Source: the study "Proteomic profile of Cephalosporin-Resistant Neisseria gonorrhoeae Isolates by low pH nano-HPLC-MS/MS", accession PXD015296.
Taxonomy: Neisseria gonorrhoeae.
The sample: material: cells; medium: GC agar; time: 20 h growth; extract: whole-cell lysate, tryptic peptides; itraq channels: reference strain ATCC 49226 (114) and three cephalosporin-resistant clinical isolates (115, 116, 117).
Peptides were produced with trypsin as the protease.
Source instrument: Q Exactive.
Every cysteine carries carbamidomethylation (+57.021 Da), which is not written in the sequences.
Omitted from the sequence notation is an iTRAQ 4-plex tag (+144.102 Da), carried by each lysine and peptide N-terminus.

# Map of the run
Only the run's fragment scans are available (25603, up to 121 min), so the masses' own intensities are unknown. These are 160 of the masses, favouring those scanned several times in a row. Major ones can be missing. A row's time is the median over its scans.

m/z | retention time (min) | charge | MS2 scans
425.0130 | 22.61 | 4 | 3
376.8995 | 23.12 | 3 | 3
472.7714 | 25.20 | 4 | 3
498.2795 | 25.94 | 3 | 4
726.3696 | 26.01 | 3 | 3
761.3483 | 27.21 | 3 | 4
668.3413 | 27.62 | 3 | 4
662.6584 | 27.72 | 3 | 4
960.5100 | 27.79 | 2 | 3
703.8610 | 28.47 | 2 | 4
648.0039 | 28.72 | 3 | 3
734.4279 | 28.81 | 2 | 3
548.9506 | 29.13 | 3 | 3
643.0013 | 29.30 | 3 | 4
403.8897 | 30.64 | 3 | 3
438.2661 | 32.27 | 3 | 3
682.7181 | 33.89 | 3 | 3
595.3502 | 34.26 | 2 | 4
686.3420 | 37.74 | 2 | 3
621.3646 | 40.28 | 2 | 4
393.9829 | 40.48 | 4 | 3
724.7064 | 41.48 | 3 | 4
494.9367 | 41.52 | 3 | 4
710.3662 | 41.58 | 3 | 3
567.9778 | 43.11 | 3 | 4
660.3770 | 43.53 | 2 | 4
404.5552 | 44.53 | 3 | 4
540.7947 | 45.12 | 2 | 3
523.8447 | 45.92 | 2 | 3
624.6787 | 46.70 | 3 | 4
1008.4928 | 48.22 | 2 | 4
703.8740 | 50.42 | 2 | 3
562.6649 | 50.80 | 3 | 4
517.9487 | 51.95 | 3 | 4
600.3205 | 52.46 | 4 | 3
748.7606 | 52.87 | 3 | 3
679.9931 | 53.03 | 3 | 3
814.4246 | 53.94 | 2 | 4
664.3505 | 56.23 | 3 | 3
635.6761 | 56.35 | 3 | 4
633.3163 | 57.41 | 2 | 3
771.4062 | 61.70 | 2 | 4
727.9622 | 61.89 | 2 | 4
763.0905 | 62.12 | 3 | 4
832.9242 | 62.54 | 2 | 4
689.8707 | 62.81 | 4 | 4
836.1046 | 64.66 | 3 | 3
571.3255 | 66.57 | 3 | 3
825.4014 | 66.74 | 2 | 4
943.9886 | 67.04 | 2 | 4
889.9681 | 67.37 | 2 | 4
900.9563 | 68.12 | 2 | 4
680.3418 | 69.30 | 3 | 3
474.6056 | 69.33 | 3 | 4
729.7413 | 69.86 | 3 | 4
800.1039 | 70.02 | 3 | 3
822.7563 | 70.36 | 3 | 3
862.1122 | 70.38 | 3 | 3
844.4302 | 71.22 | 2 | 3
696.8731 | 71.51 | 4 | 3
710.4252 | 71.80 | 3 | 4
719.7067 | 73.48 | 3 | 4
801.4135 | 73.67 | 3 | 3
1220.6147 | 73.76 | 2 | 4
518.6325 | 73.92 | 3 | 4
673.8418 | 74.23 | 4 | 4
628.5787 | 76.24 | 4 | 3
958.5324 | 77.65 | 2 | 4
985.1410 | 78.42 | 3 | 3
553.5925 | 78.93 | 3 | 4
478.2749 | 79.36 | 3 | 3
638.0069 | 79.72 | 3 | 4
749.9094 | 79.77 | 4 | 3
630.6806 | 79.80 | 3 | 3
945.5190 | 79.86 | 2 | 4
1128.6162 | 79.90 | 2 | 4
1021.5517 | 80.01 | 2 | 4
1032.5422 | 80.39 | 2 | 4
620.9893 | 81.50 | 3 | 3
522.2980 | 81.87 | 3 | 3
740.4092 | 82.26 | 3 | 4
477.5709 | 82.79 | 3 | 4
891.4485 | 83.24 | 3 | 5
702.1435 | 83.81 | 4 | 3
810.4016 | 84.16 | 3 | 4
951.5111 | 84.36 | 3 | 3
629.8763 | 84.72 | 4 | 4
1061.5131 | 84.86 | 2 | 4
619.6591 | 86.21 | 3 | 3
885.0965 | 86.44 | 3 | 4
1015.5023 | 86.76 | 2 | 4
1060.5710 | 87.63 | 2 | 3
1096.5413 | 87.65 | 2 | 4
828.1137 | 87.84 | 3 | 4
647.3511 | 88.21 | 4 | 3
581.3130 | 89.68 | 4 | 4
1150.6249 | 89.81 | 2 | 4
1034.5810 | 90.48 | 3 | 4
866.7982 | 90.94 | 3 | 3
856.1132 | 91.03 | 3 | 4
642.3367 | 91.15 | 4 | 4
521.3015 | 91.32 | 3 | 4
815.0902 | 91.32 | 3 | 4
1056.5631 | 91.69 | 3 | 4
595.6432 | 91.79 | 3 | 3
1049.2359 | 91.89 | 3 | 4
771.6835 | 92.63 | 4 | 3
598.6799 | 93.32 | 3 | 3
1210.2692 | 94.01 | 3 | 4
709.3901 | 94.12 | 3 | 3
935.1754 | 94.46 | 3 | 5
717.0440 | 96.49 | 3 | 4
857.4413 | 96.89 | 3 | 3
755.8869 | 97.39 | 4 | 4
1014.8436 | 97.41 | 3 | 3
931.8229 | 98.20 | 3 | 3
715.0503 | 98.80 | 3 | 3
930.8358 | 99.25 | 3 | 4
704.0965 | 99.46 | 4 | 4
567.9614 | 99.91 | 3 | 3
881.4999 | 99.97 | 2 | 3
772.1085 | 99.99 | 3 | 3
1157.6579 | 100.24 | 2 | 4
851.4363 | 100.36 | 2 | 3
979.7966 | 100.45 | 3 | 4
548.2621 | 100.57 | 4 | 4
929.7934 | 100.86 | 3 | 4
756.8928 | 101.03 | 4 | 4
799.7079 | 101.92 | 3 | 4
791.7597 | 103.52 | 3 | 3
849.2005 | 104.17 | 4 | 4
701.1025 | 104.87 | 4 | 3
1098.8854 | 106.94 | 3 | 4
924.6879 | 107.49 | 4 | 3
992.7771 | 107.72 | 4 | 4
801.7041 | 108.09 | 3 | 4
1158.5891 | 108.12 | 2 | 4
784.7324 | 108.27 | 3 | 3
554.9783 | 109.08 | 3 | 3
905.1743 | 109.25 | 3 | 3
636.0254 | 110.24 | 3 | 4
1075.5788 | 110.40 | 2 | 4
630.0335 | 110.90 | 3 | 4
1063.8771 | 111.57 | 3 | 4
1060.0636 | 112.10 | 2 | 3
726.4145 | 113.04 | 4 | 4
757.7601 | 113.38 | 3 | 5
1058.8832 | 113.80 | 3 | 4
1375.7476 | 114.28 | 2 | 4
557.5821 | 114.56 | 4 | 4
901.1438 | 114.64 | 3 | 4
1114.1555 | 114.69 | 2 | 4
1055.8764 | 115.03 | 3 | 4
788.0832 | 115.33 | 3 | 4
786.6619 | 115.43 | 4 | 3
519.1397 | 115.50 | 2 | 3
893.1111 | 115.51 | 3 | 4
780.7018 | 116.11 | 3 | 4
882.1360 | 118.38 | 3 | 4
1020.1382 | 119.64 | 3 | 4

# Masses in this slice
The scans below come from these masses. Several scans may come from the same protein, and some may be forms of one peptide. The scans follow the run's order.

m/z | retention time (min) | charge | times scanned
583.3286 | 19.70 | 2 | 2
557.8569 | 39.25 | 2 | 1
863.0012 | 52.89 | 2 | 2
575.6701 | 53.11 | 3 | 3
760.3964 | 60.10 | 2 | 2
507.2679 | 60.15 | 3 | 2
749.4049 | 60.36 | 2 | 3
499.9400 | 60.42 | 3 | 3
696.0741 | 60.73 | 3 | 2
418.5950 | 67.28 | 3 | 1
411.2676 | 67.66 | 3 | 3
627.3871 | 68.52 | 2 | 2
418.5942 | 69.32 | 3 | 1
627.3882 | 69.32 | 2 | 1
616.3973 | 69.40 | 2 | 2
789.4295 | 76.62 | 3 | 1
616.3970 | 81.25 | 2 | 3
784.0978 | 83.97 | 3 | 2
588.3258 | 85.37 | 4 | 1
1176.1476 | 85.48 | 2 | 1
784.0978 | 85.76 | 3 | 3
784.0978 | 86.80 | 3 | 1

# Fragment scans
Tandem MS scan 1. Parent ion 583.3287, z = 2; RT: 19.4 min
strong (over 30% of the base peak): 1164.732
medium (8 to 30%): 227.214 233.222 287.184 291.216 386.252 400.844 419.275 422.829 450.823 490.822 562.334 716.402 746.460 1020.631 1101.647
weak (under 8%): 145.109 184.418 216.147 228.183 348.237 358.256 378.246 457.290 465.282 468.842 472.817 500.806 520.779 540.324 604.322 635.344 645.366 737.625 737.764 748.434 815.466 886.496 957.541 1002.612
Marked peaks:
intact tag: 145.109
b1: 216.147
b2: 287.184
y1: 291.216
a3: 358.256
y2: 378.246
b3: 386.252
b4: 457.290
y3: 465.282
b5-CH4SO: 540.324
y4: 562.334
b5: 604.322
y5-CH4SO: 645.366
y6-CH4SO: 716.402
Candidate: AAVAM(+15.99)PSSK
How sure: near certain, 99%
Other possibilities: none
Source protein: Small ribosomal subunit protein uS8 (rpsH, Q5F5U1)

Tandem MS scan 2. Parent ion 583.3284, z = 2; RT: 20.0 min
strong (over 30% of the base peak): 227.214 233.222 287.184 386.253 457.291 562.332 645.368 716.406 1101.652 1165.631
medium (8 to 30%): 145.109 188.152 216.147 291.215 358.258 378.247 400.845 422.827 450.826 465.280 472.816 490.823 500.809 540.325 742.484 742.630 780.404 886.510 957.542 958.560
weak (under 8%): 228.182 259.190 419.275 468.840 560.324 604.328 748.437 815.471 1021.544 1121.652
Same precursor as scan 1. The peaks in common include that scan's b2, b3, b4, b5, y1, y2, y3 and y4.
Marked peaks:
intact tag: 145.109
a1: 188.152
b1: 216.147
a2: 259.190
b2: 287.184
y1: 291.215
a3: 358.258
y2: 378.247
b3: 386.253
b4: 457.291
y3: 465.280
b5-CH4SO: 540.325
y4: 562.332
b5: 604.328
y5-CH4SO: 645.368
y6-CH4SO: 716.406
y6: 780.404
y7-CH4SO: 815.471
y8-CH4SO: 886.510
Candidate: AAVAM(+15.99)PSSK
How sure: near certain, 99%
Other possibilities: none
Source protein: Small ribosomal subunit protein uS8 (rpsH, Q5F5U1)

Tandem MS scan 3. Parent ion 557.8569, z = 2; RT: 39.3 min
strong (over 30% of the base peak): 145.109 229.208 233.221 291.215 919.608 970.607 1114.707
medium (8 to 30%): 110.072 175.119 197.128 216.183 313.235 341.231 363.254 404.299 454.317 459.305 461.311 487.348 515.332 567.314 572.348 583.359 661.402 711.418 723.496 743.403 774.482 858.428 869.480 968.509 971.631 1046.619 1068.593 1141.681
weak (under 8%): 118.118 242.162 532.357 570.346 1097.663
Marked peaks:
intact tag: 145.109
b1: 242.162
y1: 291.215
a2: 313.235
b2: 341.231
y2: 404.299
b3: 454.317
y3-NH3: 515.332
y3: 532.357
b4: 583.359
y4: 661.402
b5: 711.418
y5: 774.482
precursor: 1114.707
Candidate: PVIEQIK
How sure: near certain, 99%
Other possibilities: none
Source protein: Small ribosomal subunit protein uS8 (rpsH, Q5F5U1)

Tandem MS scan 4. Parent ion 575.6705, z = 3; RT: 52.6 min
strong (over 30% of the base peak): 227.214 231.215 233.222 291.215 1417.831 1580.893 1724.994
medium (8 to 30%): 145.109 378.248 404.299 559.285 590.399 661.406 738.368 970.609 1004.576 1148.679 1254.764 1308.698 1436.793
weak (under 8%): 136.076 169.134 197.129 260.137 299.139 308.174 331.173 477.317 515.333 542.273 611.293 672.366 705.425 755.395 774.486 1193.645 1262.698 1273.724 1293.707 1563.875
Compared with scan 3, the neutral mass is about 610.29 Da heavier. Shared peaks include that scan's y1, y2, y4 and y5. Moved by the same mass: that scan's b4 to 1193.645 (b9 here).
Marked peaks:
immonium Y: 136.076
intact tag: 145.109
y1: 291.215
b1: 308.174
y2: 404.299
y3-NH3: 515.333
b3: 542.273
y4: 661.406
b5-NH3: 738.368
b5: 755.395
y5: 774.486
y7: 970.609
b9: 1193.645
y10: 1254.764
y11: 1417.831
precursor: 1724.994
Candidate: YYAGRPVIEQIK
How sure: near certain, 99%
Other possibilities: none
Source protein: Small ribosomal subunit protein uS8 (rpsH, Q5F5U1)
Probable co-eluting peptide: DALDLVSK (2+, m/z 574.84): b2 331.173, y2 378.248, y3 477.317, b4 559.285, y4 590.399, b5 672.366, y5 705.425

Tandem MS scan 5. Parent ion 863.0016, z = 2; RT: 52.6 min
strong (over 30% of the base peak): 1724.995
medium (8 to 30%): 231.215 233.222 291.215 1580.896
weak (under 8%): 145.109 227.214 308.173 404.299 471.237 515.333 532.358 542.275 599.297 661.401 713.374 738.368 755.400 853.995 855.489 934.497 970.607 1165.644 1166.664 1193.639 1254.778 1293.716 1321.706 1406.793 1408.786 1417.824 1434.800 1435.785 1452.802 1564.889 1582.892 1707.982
Same neutral mass as scan 4, at another charge and at about the same time. Shared peaks include that scan's b5, b9, y1, y2, y4, y7, y10 and y11.
Marked peaks:
intact tag: 145.109
y1: 291.215
b1: 308.173
y2: 404.299
b2: 471.237
y3-NH3: 515.333
y3: 532.358
b3: 542.275
b4: 599.297
y4: 661.401
b5-NH3: 738.368
b5: 755.400
precursor-H2O++: 853.995
b7-NH3: 934.497
y7: 970.607
a9: 1165.644
b9: 1193.639
y10: 1254.778
a10: 1293.716
b10: 1321.706
a11: 1406.793
y11: 1417.824
b11: 1434.800
precursor: 1724.995
Candidate: YYAGRPVIEQIK
How sure: near certain, 99%
Other possibilities: none
Source protein: Small ribosomal subunit protein uS8 (rpsH, Q5F5U1)

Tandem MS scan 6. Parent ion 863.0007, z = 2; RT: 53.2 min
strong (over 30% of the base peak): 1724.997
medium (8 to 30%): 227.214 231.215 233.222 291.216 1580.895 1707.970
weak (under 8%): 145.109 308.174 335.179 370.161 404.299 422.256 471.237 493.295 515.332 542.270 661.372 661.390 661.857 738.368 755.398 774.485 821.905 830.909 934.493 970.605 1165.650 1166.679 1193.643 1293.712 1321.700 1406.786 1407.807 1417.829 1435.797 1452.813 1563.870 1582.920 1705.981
The same precursor as scan 5. Recurring here: that scan's b3, b5, b9, b10, y1, y2, y7 and y11.
Marked peaks:
intact tag: 145.109
y1: 291.216
b1: 308.174
y2: 404.299
b2: 471.237
y3-NH3: 515.332
b3: 542.270
b5-NH3: 738.368
b5: 755.398
y5: 774.485
b7-NH3: 934.493
y7: 970.605
a9: 1165.650
b9: 1193.643
a10: 1293.712
b10: 1321.700
y11: 1417.829
precursor: 1724.997
Candidate: YYAGRPVIEQIK
How sure: near certain, 99%
Other possibilities: none
Source protein: Small ribosomal subunit protein uS8 (rpsH, Q5F5U1)

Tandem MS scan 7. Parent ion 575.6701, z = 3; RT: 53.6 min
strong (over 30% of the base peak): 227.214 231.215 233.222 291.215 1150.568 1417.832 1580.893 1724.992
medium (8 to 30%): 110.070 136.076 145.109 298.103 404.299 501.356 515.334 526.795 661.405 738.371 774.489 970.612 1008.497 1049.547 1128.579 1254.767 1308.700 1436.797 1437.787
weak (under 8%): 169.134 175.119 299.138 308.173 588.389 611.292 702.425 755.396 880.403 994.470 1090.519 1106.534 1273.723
Same neutral mass as scan 5, at another charge. The peaks in common include scan 5's b1, b5, y1, y2, y4, y7, y10 and y11.
Marked peaks:
immonium Y: 136.076
intact tag: 145.109
y1: 291.215
b1: 308.173
y2: 404.299
y3-NH3: 515.334
y4: 661.405
b5-NH3: 738.371
b5: 755.396
y5: 774.489
y7: 970.612
y10: 1254.767
y11: 1417.832
precursor: 1724.992
Candidate: YYAGRPVIEQIK
How sure: near certain, 99%
Other possibilities: none
Source protein: Small ribosomal subunit protein uS8 (rpsH, Q5F5U1)

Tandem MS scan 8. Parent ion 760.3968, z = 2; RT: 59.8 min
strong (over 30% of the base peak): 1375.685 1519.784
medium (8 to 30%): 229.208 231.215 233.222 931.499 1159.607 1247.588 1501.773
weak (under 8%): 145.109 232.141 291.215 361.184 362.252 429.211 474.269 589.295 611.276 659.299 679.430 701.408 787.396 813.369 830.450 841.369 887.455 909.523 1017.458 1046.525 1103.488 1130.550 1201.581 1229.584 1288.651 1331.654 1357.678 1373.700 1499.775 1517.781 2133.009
Marked peaks:
intact tag: 145.109
b1: 232.141
y1: 291.215
b2: 361.184
y2: 362.252
b3: 474.269
b4: 589.295
y5: 679.430
a6: 813.369
y6: 830.450
b6: 841.369
y7: 931.499
y8: 1046.525
y9: 1159.607
a10: 1201.581
b10: 1229.584
y10: 1288.651
precursor: 1519.784
Candidate: SELDTEGFLAK with a sodium ion in place of a proton (+21.982 Da); the site is not settled
How sure: very likely, 90%
Other possibilities: none
Source protein: Glucose-6-phosphate 1-dehydrogenase (zwf, A0AB74ELJ8)

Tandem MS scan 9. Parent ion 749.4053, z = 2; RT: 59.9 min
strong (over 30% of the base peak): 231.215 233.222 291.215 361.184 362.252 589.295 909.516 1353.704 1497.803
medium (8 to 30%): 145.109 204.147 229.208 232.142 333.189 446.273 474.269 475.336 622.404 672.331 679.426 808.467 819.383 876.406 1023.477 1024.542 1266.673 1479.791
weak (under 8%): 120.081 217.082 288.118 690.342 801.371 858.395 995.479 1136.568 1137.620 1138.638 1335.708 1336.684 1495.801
Compared with scan 8, the neutral mass is about 21.98 Da lighter. Shared peaks include that scan's b1, b2, b3, b4, y1, y2 and y5. Shifted by that mass: scan 8's b6 to 819.383, y6 to 808.467, y7 to 909.516, y8 to 1024.542, y9 to 1137.620.
Marked peaks:
immonium F: 120.081
intact tag: 145.109
a1: 204.147
internal-DT: 217.082
b1: 232.142
internal-TEG: 288.118
y1: 291.215
a2: 333.189
b2: 361.184
y2: 362.252
a3: 446.273
b3: 474.269
y3: 475.336
b4: 589.295
y4: 622.404
b5-H2O: 672.331
y5: 679.426
b5: 690.342
b6-H2O: 801.371
y6: 808.467
b6: 819.383
b7-H2O: 858.395
b7: 876.406
y7: 909.516
a8: 995.479
b8: 1023.477
y8: 1024.542
b9: 1136.568
y9: 1137.620
y10: 1266.673
precursor: 1497.803
Candidate: SELDTEGFLAK
How sure: near certain, 99%
Other possibilities: none
Source protein: Glucose-6-phosphate 1-dehydrogenase (zwf, A0AB74ELJ8)

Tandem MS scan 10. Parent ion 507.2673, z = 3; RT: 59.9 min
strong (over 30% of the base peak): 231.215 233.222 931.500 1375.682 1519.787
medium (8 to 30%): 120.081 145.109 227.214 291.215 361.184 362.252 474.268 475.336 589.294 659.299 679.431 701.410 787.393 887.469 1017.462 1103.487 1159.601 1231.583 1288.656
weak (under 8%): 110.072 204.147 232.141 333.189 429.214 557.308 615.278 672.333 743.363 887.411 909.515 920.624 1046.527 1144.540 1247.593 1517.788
Same neutral mass as scan 8, in a different charge state and at about the same time. The peaks in common include scan 8's b4, y1, y2, y5, y7, y8, y9 and y10.
Marked peaks:
immonium F: 120.081
intact tag: 145.109
a1: 204.147
b1: 232.141
y1: 291.215
a2: 333.189
b2: 361.184
y2: 362.252
b3: 474.268
y3: 475.336
b4: 589.294
b5-H2O: 672.333
y5: 679.431
y7: 931.500
y8: 1046.527
y9: 1159.601
y10: 1288.656
precursor: 1519.787
Candidate: SELDTEGFLAK + a sodium ion in place of a proton (+21.982 Da) (site open)
How sure: very likely, 90%
Other possibilities: none
Source protein: Glucose-6-phosphate 1-dehydrogenase (zwf, A0AB74ELJ8)

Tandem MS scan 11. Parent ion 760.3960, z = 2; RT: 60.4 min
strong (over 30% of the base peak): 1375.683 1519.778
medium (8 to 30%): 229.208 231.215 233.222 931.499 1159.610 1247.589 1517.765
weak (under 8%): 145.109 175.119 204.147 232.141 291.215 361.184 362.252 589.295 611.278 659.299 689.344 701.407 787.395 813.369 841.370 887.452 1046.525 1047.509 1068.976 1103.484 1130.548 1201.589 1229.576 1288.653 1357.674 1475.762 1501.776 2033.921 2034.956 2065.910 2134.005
The same precursor as scan 8. Recurring here: that scan's b6, b10, y1, y2, y7, y8, y9 and y10.
Marked peaks:
intact tag: 145.109
a1: 204.147
b1: 232.141
y1: 291.215
b2: 361.184
y2: 362.252
b4: 589.295
a6: 813.369
b6: 841.370
y7: 931.499
y8: 1046.525
y9: 1159.610
a10: 1201.589
b10: 1229.576
y10: 1288.653
precursor: 1519.778
Candidate: SELDTEGFLAK with a sodium ion in place of a proton (+21.982 Da) (unlocalised)
How sure: very likely, 90%
Other possibilities: none
Source protein: Glucose-6-phosphate 1-dehydrogenase (zwf, A0AB74ELJ8)

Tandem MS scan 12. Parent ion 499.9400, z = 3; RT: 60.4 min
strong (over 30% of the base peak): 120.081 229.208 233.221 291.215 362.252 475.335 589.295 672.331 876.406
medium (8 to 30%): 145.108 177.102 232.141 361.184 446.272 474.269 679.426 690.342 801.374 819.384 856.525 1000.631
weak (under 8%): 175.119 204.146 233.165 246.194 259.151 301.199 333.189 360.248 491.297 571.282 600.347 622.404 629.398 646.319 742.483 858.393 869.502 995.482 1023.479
The same neutral mass as scan 9, in a different charge state. Shared peaks include that scan's b6, b7, b8, y1, y2, y3, y4 and y5.
Marked peaks:
immonium F: 120.081
intact tag: 145.108
a1: 204.146
b1: 232.141
y1: 291.215
a2: 333.189
b2: 361.184
y2: 362.252
a3: 446.272
b3: 474.269
y3: 475.335
b4-H2O: 571.282
b4: 589.295
y4: 622.404
b5-H2O: 672.331
y5: 679.426
b5: 690.342
b6-H2O: 801.374
b6: 819.384
b7-H2O: 858.393
b7: 876.406
a8: 995.482
b8: 1023.479
Candidate: SELDTEGFLAK
How sure: near certain, 99%
Other possibilities: none
Source protein: Glucose-6-phosphate 1-dehydrogenase (zwf, A0AB74ELJ8)

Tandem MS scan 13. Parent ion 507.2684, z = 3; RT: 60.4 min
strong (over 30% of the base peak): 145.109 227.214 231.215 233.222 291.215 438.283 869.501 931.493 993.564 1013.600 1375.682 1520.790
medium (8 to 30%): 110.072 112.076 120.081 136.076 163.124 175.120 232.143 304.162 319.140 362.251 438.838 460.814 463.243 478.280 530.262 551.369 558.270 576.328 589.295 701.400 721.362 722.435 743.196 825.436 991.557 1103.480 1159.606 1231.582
The same precursor as scan 10. The peaks in common include that scan's b1, b4, y1, y2, y7 and y9.
Marked peaks:
immonium F: 120.081
intact tag: 145.109
b1: 232.143
y1: 291.215
y2: 362.251
b4: 589.295
y7: 931.493
y9: 1159.606
Candidate: SELDTEGFLAK plus a sodium ion in place of a proton (+21.982 Da), site not determined
How sure: very likely, 90%
Other possibilities: none
Source protein: Glucose-6-phosphate 1-dehydrogenase (zwf, A0AB74ELJ8)

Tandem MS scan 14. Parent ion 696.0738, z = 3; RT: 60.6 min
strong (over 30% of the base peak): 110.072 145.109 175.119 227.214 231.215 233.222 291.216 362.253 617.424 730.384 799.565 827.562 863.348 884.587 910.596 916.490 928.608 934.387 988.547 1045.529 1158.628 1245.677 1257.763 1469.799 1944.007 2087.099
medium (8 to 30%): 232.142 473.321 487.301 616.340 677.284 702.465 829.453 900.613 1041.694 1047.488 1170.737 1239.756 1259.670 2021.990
Marked peaks:
intact tag: 145.109
y1: 175.119
b1: 232.142
y4: 487.301
y5: 616.340
b3: 617.424
y6: 730.384
a5: 799.565
b5: 827.562
y7: 829.453
a6: 900.613
b6-H2O: 910.596
y8: 916.490
b6: 928.608
b7: 1041.694
y9: 1045.529
b8: 1170.737
b9-H2O: 1239.756
b9: 1257.763
y11: 1259.670
y13: 1469.799
Candidate: SLKPLTIESVNENVVR
How sure: near certain, 99%
Other possibilities: none
Source protein: Glucose-6-phosphate 1-dehydrogenase (zwf, A0AB74ELJ8)

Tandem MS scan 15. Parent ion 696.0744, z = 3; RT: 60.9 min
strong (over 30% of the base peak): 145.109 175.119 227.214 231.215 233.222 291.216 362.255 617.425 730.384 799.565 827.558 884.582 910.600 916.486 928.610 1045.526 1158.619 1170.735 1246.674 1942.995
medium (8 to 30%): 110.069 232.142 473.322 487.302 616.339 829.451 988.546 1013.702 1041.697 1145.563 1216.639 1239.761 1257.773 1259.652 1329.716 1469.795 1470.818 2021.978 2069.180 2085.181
Same precursor as scan 14 and at about the same time. Recurring here: scan 14's y4, y5, y6, y7, y8, y9, y11 and y13.
Marked peaks:
intact tag: 145.109
y1: 175.119
b1: 232.142
y4: 487.302
y5: 616.339
b3: 617.425
y6: 730.384
a5: 799.565
b5: 827.558
y7: 829.451
b6-H2O: 910.600
y8: 916.486
b6: 928.610
a7: 1013.702
b7: 1041.697
y9: 1045.526
y10: 1158.619
b8: 1170.735
b9-H2O: 1239.761
b9: 1257.773
y11: 1259.652
y13: 1469.795
Candidate: SLKPLTIESVNENVVR
How sure: near certain, 99%
Other possibilities: none
Source protein: Glucose-6-phosphate 1-dehydrogenase (zwf, A0AB74ELJ8)

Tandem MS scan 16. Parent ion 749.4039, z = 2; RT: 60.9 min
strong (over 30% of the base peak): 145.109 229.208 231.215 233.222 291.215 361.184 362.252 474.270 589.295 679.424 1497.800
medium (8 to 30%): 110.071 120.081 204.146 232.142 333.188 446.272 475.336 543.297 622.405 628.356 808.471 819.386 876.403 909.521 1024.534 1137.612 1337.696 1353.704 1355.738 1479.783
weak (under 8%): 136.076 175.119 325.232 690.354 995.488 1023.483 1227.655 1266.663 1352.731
The same precursor as scan 9. Shared peaks include that scan's y3, y4, y5, y6, y7, y8, y9 and y10.
Marked peaks:
immonium F: 120.081
intact tag: 145.109
a1: 204.146
b1: 232.142
y1: 291.215
a2: 333.188
b2: 361.184
y2: 362.252
a3: 446.272
b3: 474.270
y3: 475.336
b4: 589.295
y4: 622.405
y5: 679.424
b5: 690.354
y6: 808.471
b6: 819.386
b7: 876.403
y7: 909.521
b8: 1023.483
y8: 1024.534
y9: 1137.612
y10: 1266.663
precursor: 1497.800
Candidate: SELDTEGFLAK
How sure: near certain, 99%
Other possibilities: none
Source protein: Glucose-6-phosphate 1-dehydrogenase (zwf, A0AB74ELJ8)

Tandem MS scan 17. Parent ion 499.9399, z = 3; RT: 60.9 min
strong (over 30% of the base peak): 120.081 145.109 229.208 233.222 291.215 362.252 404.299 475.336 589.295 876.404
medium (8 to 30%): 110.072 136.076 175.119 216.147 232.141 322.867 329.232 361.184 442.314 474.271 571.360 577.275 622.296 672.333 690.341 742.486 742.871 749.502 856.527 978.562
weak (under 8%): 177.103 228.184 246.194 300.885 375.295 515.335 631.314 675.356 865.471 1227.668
Same precursor as scan 12. Shared peaks include that scan's b2, b3, b4, b5, b7, y1, y2 and y3.
Marked peaks:
immonium F: 120.081
intact tag: 145.109
b1: 232.141
y1: 291.215
b2: 361.184
y2: 362.252
b3: 474.271
y3: 475.336
b4: 589.295
b5-H2O: 672.333
b5: 690.341
b7: 876.404
Candidate: SELDTEGFLAK
How sure: near certain, 99%
Other possibilities: none
Source protein: Glucose-6-phosphate 1-dehydrogenase (zwf, A0AB74ELJ8)

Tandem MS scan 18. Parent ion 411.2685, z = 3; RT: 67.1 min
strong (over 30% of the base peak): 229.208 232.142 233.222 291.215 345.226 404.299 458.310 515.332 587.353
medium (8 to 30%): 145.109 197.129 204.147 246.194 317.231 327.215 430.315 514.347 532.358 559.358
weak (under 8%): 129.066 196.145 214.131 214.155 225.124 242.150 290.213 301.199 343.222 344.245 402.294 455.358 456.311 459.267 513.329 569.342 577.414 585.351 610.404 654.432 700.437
Marked peaks:
intact tag: 145.109
a1: 204.147
internal-IQ-CO: 214.155
b1: 232.142
internal-IQ: 242.150
y1: 291.215
a2: 317.231
b2-H2O: 327.215
b2: 345.226
y2: 404.299
a3: 430.315
b3: 458.310
y3-H2O: 514.347
y3-NH3: 515.332
y3: 532.358
a4: 559.358
b4-H2O: 569.342
b4: 587.353
b5: 700.437
Candidate: SILEIQLK
How sure: near certain, 99%
Other possibilities: none
Source protein: Small ribosomal subunit protein uS8 (rpsH, Q5F5U1)

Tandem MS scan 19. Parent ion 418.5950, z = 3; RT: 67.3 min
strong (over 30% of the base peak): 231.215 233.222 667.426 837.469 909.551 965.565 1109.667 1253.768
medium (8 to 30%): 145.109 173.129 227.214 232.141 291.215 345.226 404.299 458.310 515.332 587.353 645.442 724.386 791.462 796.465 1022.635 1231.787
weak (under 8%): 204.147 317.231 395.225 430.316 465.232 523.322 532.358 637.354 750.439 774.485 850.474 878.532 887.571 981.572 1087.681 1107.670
Compared with scan 18, this peptide measures about 21.98 Da heavier. The peaks in common include that scan's b1, b2, b3, y1, y2 and y3.
Marked peaks:
intact tag: 145.109
a1: 204.147
b1: 232.141
y1: 291.215
a2: 317.231
b2: 345.226
y2: 404.299
a3: 430.316
b3: 458.310
y3-NH3: 515.332
y3: 532.358
y4: 645.442
y5: 796.465
b6: 850.474
y6: 909.551
y7: 1022.635
precursor: 1253.768
Candidate: SILEIQLK, carrying a sodium ion in place of a proton (+21.982 Da) at an undetermined site
How sure: very likely, 90%
Other possibilities: none
Source protein: Small ribosomal subunit protein uS8 (rpsH, Q5F5U1)

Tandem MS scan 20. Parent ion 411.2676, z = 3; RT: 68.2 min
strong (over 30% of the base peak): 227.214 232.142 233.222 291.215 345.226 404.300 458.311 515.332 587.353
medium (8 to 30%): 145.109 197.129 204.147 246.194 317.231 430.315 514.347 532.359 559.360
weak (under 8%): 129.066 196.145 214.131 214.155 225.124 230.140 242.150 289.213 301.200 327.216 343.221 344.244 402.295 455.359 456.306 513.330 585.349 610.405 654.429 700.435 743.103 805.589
The same precursor as scan 18. The peaks in common include that scan's b1, b2, b3, b4, b5, y1, y2 and y3.
Marked peaks:
intact tag: 145.109
a1: 204.147
internal-IQ-CO: 214.155
b1: 232.142
internal-IQ: 242.150
y1: 291.215
a2: 317.231
b2-H2O: 327.216
b2: 345.226
y2: 404.300
a3: 430.315
b3: 458.311
y3-H2O: 514.347
y3-NH3: 515.332
y3: 532.359
a4: 559.360
b4: 587.353
b5: 700.435
Candidate: SILEIQLK
How sure: near certain, 99%
Other possibilities: none
Source protein: Small ribosomal subunit protein uS8 (rpsH, Q5F5U1)

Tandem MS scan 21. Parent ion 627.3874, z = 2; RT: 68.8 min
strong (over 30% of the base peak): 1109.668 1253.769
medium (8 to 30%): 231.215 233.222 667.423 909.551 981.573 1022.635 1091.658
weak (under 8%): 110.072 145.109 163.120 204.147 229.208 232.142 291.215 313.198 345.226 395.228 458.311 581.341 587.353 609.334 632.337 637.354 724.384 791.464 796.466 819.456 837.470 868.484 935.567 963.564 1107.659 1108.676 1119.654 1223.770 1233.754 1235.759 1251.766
Marked peaks:
intact tag: 145.109
a1: 204.147
b1: 232.142
y1: 291.215
b2: 345.226
b3: 458.311
a4: 581.341
b4: 609.334
y5: 796.466
y6: 909.551
a7: 935.567
b7: 963.564
y7: 1022.635
precursor: 1253.769
Candidate: SILEIQLK with a sodium ion in place of a proton (+21.982 Da) (unlocalised)
How sure: toss-up, 40%
Other possibilities: none of these, toss-up, 60%
Source protein: Small ribosomal subunit protein uS8 (rpsH, Q5F5U1), if the peptide is right

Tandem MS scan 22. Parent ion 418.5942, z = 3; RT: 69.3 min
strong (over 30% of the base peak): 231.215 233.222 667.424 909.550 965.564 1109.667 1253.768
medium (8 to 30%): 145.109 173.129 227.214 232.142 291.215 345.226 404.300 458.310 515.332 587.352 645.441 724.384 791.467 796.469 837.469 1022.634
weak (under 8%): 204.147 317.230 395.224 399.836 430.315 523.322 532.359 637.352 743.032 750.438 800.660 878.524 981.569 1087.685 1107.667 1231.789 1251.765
Same precursor as scan 19, but 2 min later. Shared peaks include scan 19's b3, y1, y2, y3, y4, y5, y6 and y7.
Marked peaks:
intact tag: 145.109
a1: 204.147
b1: 232.142
y1: 291.215
a2: 317.230
b2: 345.226
y2: 404.300
a3: 430.315
b3: 458.310
y3-NH3: 515.332
y3: 532.359
y4: 645.441
y5: 796.469
y6: 909.550
y7: 1022.634
precursor: 1253.768
Candidate: SILEIQLK plus a sodium ion in place of a proton (+21.982 Da), site not determined
How sure: very likely, 90%
Other possibilities: none
Source protein: Small ribosomal subunit protein uS8 (rpsH, Q5F5U1)

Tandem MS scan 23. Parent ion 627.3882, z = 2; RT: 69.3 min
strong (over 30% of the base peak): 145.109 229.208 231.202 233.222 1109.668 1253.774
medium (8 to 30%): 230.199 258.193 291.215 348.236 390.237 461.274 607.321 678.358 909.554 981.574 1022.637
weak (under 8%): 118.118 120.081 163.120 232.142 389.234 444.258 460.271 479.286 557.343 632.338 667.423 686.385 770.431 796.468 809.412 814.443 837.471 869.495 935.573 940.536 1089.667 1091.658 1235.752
Marked peaks:
intact tag: 145.109
b1: 232.142
y1: 291.215
y5: 796.468
y6: 909.554
y7: 1022.637
precursor: 1253.774
Candidate: SILEIQLK plus a sodium ion in place of a proton (+21.982 Da), site not determined
How sure: toss-up, 40%
Other possibilities: none of these, toss-up, 60%
Source protein: Small ribosomal subunit protein uS8 (rpsH, Q5F5U1), if the peptide is right

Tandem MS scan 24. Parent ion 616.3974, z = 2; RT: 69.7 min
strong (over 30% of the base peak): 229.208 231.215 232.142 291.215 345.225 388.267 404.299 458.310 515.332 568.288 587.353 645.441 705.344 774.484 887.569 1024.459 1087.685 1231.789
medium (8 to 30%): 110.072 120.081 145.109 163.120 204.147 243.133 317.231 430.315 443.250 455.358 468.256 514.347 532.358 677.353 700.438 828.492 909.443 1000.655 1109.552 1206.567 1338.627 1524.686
Same neutral mass as scan 20, in a different charge state. Shared peaks include that scan's b1, b2, b3, b4, b5, y1, y2 and y3.
Marked peaks:
intact tag: 145.109
a1: 204.147
b1: 232.142
internal-LE: 243.133
y1: 291.215
a2: 317.231
b2: 345.225
y2: 404.299
a3: 430.315
b3: 458.310
y3-H2O: 514.347
y3-NH3: 515.332
y3: 532.358
b4: 587.353
y4: 645.441
b5: 700.438
y5: 774.484
b6: 828.492
y6: 887.569
y7: 1000.655
precursor: 1231.789
Candidate: SILEIQLK
How sure: near certain, 99%
Other possibilities: none
Source protein: Small ribosomal subunit protein uS8 (rpsH, Q5F5U1)

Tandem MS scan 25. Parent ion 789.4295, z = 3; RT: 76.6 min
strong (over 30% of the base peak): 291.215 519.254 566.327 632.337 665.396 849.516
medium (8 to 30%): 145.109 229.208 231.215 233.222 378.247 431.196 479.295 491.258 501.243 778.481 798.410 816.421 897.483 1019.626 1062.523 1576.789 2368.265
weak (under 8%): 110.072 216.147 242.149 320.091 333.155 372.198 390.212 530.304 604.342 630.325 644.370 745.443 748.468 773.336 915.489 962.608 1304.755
Marked peaks:
intact tag: 145.109
b1: 216.147
internal-GIA: 242.149
y1: 291.215
internal-M(+15.99)N(+0.98)G: 320.091
b3-H2O: 372.198
y2: 378.247
b3: 390.212
internal-PSVM(+15.99): 431.196
y3: 479.295
a4: 491.258
b4-H2O: 501.243
b4: 519.254
y4: 566.327
a5: 604.342
b5: 632.337
y12-NH3++: 644.370
y5: 665.396
y6: 778.481
b7-H2O: 798.410
b7: 816.421
y7: 849.516
b8-H2O: 897.483
b8: 915.489
y8: 962.608
y9: 1019.626
b9: 1062.523
y12: 1304.755
Candidate: ASSEIPSVM(+15.99)N(+0.98)GLGIAIVSTSK
How sure: very likely, 95%
Other possibilities: none
Source protein: Small ribosomal subunit protein uS8 (rpsH, Q5F5U1)

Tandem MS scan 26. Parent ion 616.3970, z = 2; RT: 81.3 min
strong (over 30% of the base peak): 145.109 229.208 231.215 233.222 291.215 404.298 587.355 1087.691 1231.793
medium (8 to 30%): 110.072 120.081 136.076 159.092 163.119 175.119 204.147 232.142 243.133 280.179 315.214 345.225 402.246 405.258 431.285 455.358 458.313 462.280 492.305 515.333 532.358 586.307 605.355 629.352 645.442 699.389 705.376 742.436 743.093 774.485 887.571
Same precursor as scan 24, but 12 min later. Recurring here: scan 24's b3, b4, y1, y2, y3, y4, y5 and y6.
Marked peaks:
intact tag: 145.109
a1: 204.147
b1: 232.142
y1: 291.215
b2: 345.225
y2: 404.298
b3: 458.313
y3-NH3: 515.333
y3: 532.358
b4: 587.355
y4: 645.442
y5: 774.485
y6: 887.571
precursor: 1231.793
Candidate: SILEIQLK
How sure: near certain, 99%
Other possibilities: none
Source protein: Small ribosomal subunit protein uS8 (rpsH, Q5F5U1)

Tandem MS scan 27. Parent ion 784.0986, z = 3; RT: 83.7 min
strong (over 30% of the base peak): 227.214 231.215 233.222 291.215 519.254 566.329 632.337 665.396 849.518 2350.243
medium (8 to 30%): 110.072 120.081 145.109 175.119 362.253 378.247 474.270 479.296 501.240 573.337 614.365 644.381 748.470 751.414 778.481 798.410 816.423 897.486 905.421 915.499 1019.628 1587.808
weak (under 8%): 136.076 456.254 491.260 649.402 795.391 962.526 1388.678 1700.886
Against scan 25, the neutral mass is about 15.99 Da lighter. Shared peaks include that scan's y1, y2, y3, y4, y5, y6, y7 and y9.
Marked peaks:
intact tag: 145.109
y1: 291.215
y2: 378.247
y3: 479.296
a4: 491.260
b4-H2O: 501.240
b4: 519.254
y4: 566.329
b5: 632.337
y5: 665.396
y6: 778.481
b7-H2O: 798.410
b7: 816.423
y7: 849.518
b8-H2O: 897.486
b8: 915.499
y9: 1019.628
b13: 1388.678
Candidate: ASSEIPSVMN(+0.98)GLGIAIVSTSK
How sure: very likely, 90%
Other possibilities: none
Source protein: Small ribosomal subunit protein uS8 (rpsH, Q5F5U1)

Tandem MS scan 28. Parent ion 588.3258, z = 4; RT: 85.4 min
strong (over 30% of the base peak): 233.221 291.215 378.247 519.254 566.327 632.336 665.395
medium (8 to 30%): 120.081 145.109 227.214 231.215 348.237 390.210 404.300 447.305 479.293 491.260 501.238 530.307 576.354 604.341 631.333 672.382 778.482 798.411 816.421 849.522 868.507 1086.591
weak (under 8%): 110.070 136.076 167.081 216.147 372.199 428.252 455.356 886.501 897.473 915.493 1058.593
The same neutral mass as scan 27, in a different charge state, but 2 min later. The peaks in common include scan 27's b8, y1, y2, y3, y4, y5, y6 and y7.
Marked peaks:
intact tag: 145.109
b1: 216.147
y1: 291.215
b3-H2O: 372.199
y2: 378.247
b3: 390.210
y3: 479.293
a4: 491.260
b4-H2O: 501.238
b4: 519.254
y4: 566.327
a5: 604.341
b5: 632.336
y5: 665.395
y6: 778.482
b7-H2O: 798.411
b7: 816.421
y7: 849.522
b8-H2O: 897.473
b8: 915.493
Candidate: ASSEIPSVMN(+0.98)GLGIAIVSTSK
How sure: very likely, 85%
Other possibilities: none of these, long shot, 15%
Source protein: Small ribosomal subunit protein uS8 (rpsH, Q5F5U1)

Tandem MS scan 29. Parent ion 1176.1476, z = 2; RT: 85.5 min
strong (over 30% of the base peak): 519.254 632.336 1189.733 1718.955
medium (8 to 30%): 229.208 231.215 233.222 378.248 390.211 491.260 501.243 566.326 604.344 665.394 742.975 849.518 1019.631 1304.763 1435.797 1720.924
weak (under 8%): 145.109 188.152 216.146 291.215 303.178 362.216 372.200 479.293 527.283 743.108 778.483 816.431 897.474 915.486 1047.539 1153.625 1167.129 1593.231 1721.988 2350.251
Marked peaks:
intact tag: 145.109
a1: 188.152
b1: 216.146
y1: 291.215
b2: 303.178
a3: 362.216
b3-H2O: 372.200
y2: 378.248
b3: 390.211
y3: 479.293
a4: 491.260
b4-H2O: 501.243
b4: 519.254
y4: 566.326
a5: 604.344
b5: 632.336
y5: 665.394
y6: 778.483
b7: 816.431
y7: 849.518
b8-H2O: 897.474
b8: 915.486
y9: 1019.631
precursor-NH3++: 1167.129
y11: 1189.733
y12: 1304.763
y13: 1435.797
y16: 1718.955
Candidate: ASSEIPSVMN(+0.98)GLGIAIVSTSK as its M+1 isotope
How sure: very likely, 90%
Other possibilities: none
Source protein: Small ribosomal subunit protein uS8 (rpsH, Q5F5U1)

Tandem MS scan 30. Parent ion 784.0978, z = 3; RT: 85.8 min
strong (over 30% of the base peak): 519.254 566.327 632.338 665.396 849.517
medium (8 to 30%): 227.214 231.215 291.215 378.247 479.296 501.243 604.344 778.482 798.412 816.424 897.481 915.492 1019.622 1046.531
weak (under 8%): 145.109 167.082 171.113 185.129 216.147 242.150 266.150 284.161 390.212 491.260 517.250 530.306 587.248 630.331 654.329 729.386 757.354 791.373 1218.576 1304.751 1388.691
Same precursor as scan 27, but 2 min later. Shared peaks include that scan's y1, y2, y3, y4, y5, y6, y7 and y9.
Marked peaks:
intact tag: 145.109
internal-GL: 171.113
internal-IA: 185.129
b1: 216.147
internal-GIA: 242.150
internal-PSV-H2O: 266.150
internal-PSV: 284.161
y1: 291.215
y2: 378.247
b3: 390.212
y3: 479.296
a4: 491.260
b4-H2O: 501.243
b4: 519.254
y4: 566.327
internal-PSVMN(+0.98)G: 587.248
a5: 604.344
b5: 632.338
y5: 665.396
b6: 729.386
y6: 778.482
b7-H2O: 798.412
b7: 816.424
y7: 849.517
b8-H2O: 897.481
b8: 915.492
y9: 1019.622
b9: 1046.531
b11: 1218.576
y12: 1304.751
b13: 1388.691
Candidate: ASSEIPSVMN(+0.98)GLGIAIVSTSK
How sure: very likely, 95%
Other possibilities: none
Source protein: Small ribosomal subunit protein uS8 (rpsH, Q5F5U1)

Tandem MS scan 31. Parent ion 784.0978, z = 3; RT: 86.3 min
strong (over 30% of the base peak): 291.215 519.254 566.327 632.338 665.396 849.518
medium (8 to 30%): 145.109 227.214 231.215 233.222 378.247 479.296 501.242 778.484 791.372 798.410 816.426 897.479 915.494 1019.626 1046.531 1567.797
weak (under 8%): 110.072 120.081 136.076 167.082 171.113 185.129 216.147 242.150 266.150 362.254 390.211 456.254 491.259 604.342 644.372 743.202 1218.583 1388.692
The same precursor as scan 30. Shared peaks include that scan's y1, y2, y3, y4, y5, y6, y7 and y9.
Marked peaks:
intact tag: 145.109
internal-GL: 171.113
internal-IA: 185.129
b1: 216.147
internal-GIA: 242.150
y1: 291.215
y2: 378.247
b3: 390.211
y3: 479.296
a4: 491.259
b4-H2O: 501.242
b4: 519.254
y4: 566.327
a5: 604.342
b5: 632.338
y12-NH3++: 644.372
y5: 665.396
y6: 778.484
b7-H2O: 798.410
b7: 816.426
y7: 849.518
b8-H2O: 897.479
b8: 915.494
y9: 1019.626
b9: 1046.531
b11: 1218.583
b13: 1388.692
Candidate: ASSEIPSVMN(+0.98)GLGIAIVSTSK
How sure: very likely, 95%
Other possibilities: none
Source protein: Small ribosomal subunit protein uS8 (rpsH, Q5F5U1)

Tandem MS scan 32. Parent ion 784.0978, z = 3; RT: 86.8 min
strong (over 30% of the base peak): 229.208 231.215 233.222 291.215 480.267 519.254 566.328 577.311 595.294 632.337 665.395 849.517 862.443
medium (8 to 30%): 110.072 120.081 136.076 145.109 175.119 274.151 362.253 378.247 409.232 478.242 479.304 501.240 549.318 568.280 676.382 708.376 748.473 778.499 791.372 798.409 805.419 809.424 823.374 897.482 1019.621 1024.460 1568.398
The same precursor as scan 30. Recurring here: that scan's b4, b5, y1, y2, y4, y5, y7 and y9.
Marked peaks:
intact tag: 145.109
y1: 291.215
y2: 378.247
b4-H2O: 501.240
b4: 519.254
y4: 566.328
b5: 632.337
y5: 665.395
b7-H2O: 798.409
y7: 849.517
b8-H2O: 897.482
y9: 1019.621
Candidate: ASSEIPSVMN(+0.98)GLGIAIVSTSK
How sure: very likely, 90%
Other possibilities: none
Source protein: Small ribosomal subunit protein uS8 (rpsH, Q5F5U1)

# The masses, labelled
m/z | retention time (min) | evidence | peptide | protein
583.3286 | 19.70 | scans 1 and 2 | AAVAM(+15.99)PSSK | rpsH
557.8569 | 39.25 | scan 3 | PVIEQIK | rpsH
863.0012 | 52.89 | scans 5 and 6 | YYAGRPVIEQIK | rpsH
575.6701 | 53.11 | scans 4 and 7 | YYAGRPVIEQIK | rpsH
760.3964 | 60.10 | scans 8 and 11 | SELDTEGFLAK with a sodium ion in place of a proton (+21.982 Da) (unlocalised) | zwf
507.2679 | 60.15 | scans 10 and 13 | SELDTEGFLAK with a sodium ion in place of a proton (+21.982 Da); the site is not settled | zwf
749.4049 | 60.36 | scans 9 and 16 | SELDTEGFLAK | zwf
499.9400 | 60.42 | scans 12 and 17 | SELDTEGFLAK | zwf
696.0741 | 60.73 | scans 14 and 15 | SLKPLTIESVNENVVR | zwf
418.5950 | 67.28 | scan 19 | SILEIQLK with a sodium ion in place of a proton (+21.982 Da); the site is not settled | rpsH
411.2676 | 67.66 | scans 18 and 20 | SILEIQLK | rpsH
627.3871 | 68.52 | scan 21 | SILEIQLK, carrying a sodium ion in place of a proton (+21.982 Da) at an undetermined site (only a guess) | rpsH, if the peptide is right
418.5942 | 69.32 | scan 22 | SILEIQLK plus a sodium ion in place of a proton (+21.982 Da), site not determined | rpsH
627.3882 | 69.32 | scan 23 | SILEIQLK, carrying a sodium ion in place of a proton (+21.982 Da) at an undetermined site (only a guess) | rpsH, if the peptide is right
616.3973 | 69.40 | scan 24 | SILEIQLK | rpsH
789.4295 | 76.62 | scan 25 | ASSEIPSVM(+15.99)N(+0.98)GLGIAIVSTSK | rpsH
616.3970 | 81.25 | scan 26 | SILEIQLK | rpsH
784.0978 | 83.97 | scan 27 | ASSEIPSVMN(+0.98)GLGIAIVSTSK | rpsH
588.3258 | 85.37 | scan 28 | ASSEIPSVMN(+0.98)GLGIAIVSTSK | rpsH
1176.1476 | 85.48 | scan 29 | ASSEIPSVMN(+0.98)GLGIAIVSTSK as its M+1 isotope | rpsH
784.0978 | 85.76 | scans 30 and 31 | ASSEIPSVMN(+0.98)GLGIAIVSTSK | rpsH
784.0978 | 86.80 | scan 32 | ASSEIPSVMN(+0.98)GLGIAIVSTSK | rpsH

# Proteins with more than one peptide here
- Scans 1, 2, 3, 4, 5, 6, 7, 18, 19, 20, 22, 24, 25, 26, 27, 28, 29, 30, 31 and 32: 5 peptides of Small ribosomal subunit protein uS8 (rpsH, Q5F5U1). These scans cover residues 23-31, 57-76 and 88-108 of its 130 residues. Scans 21 and 23 may belong here too.
- Scans 8, 9, 10, 11, 12, 13, 14, 15, 16 and 17: 2 peptides of Glucose-6-phosphate 1-dehydrogenase (zwf, A0AB74ELJ8). These scans cover residues 48-58 and 269-284 of its 481 residues.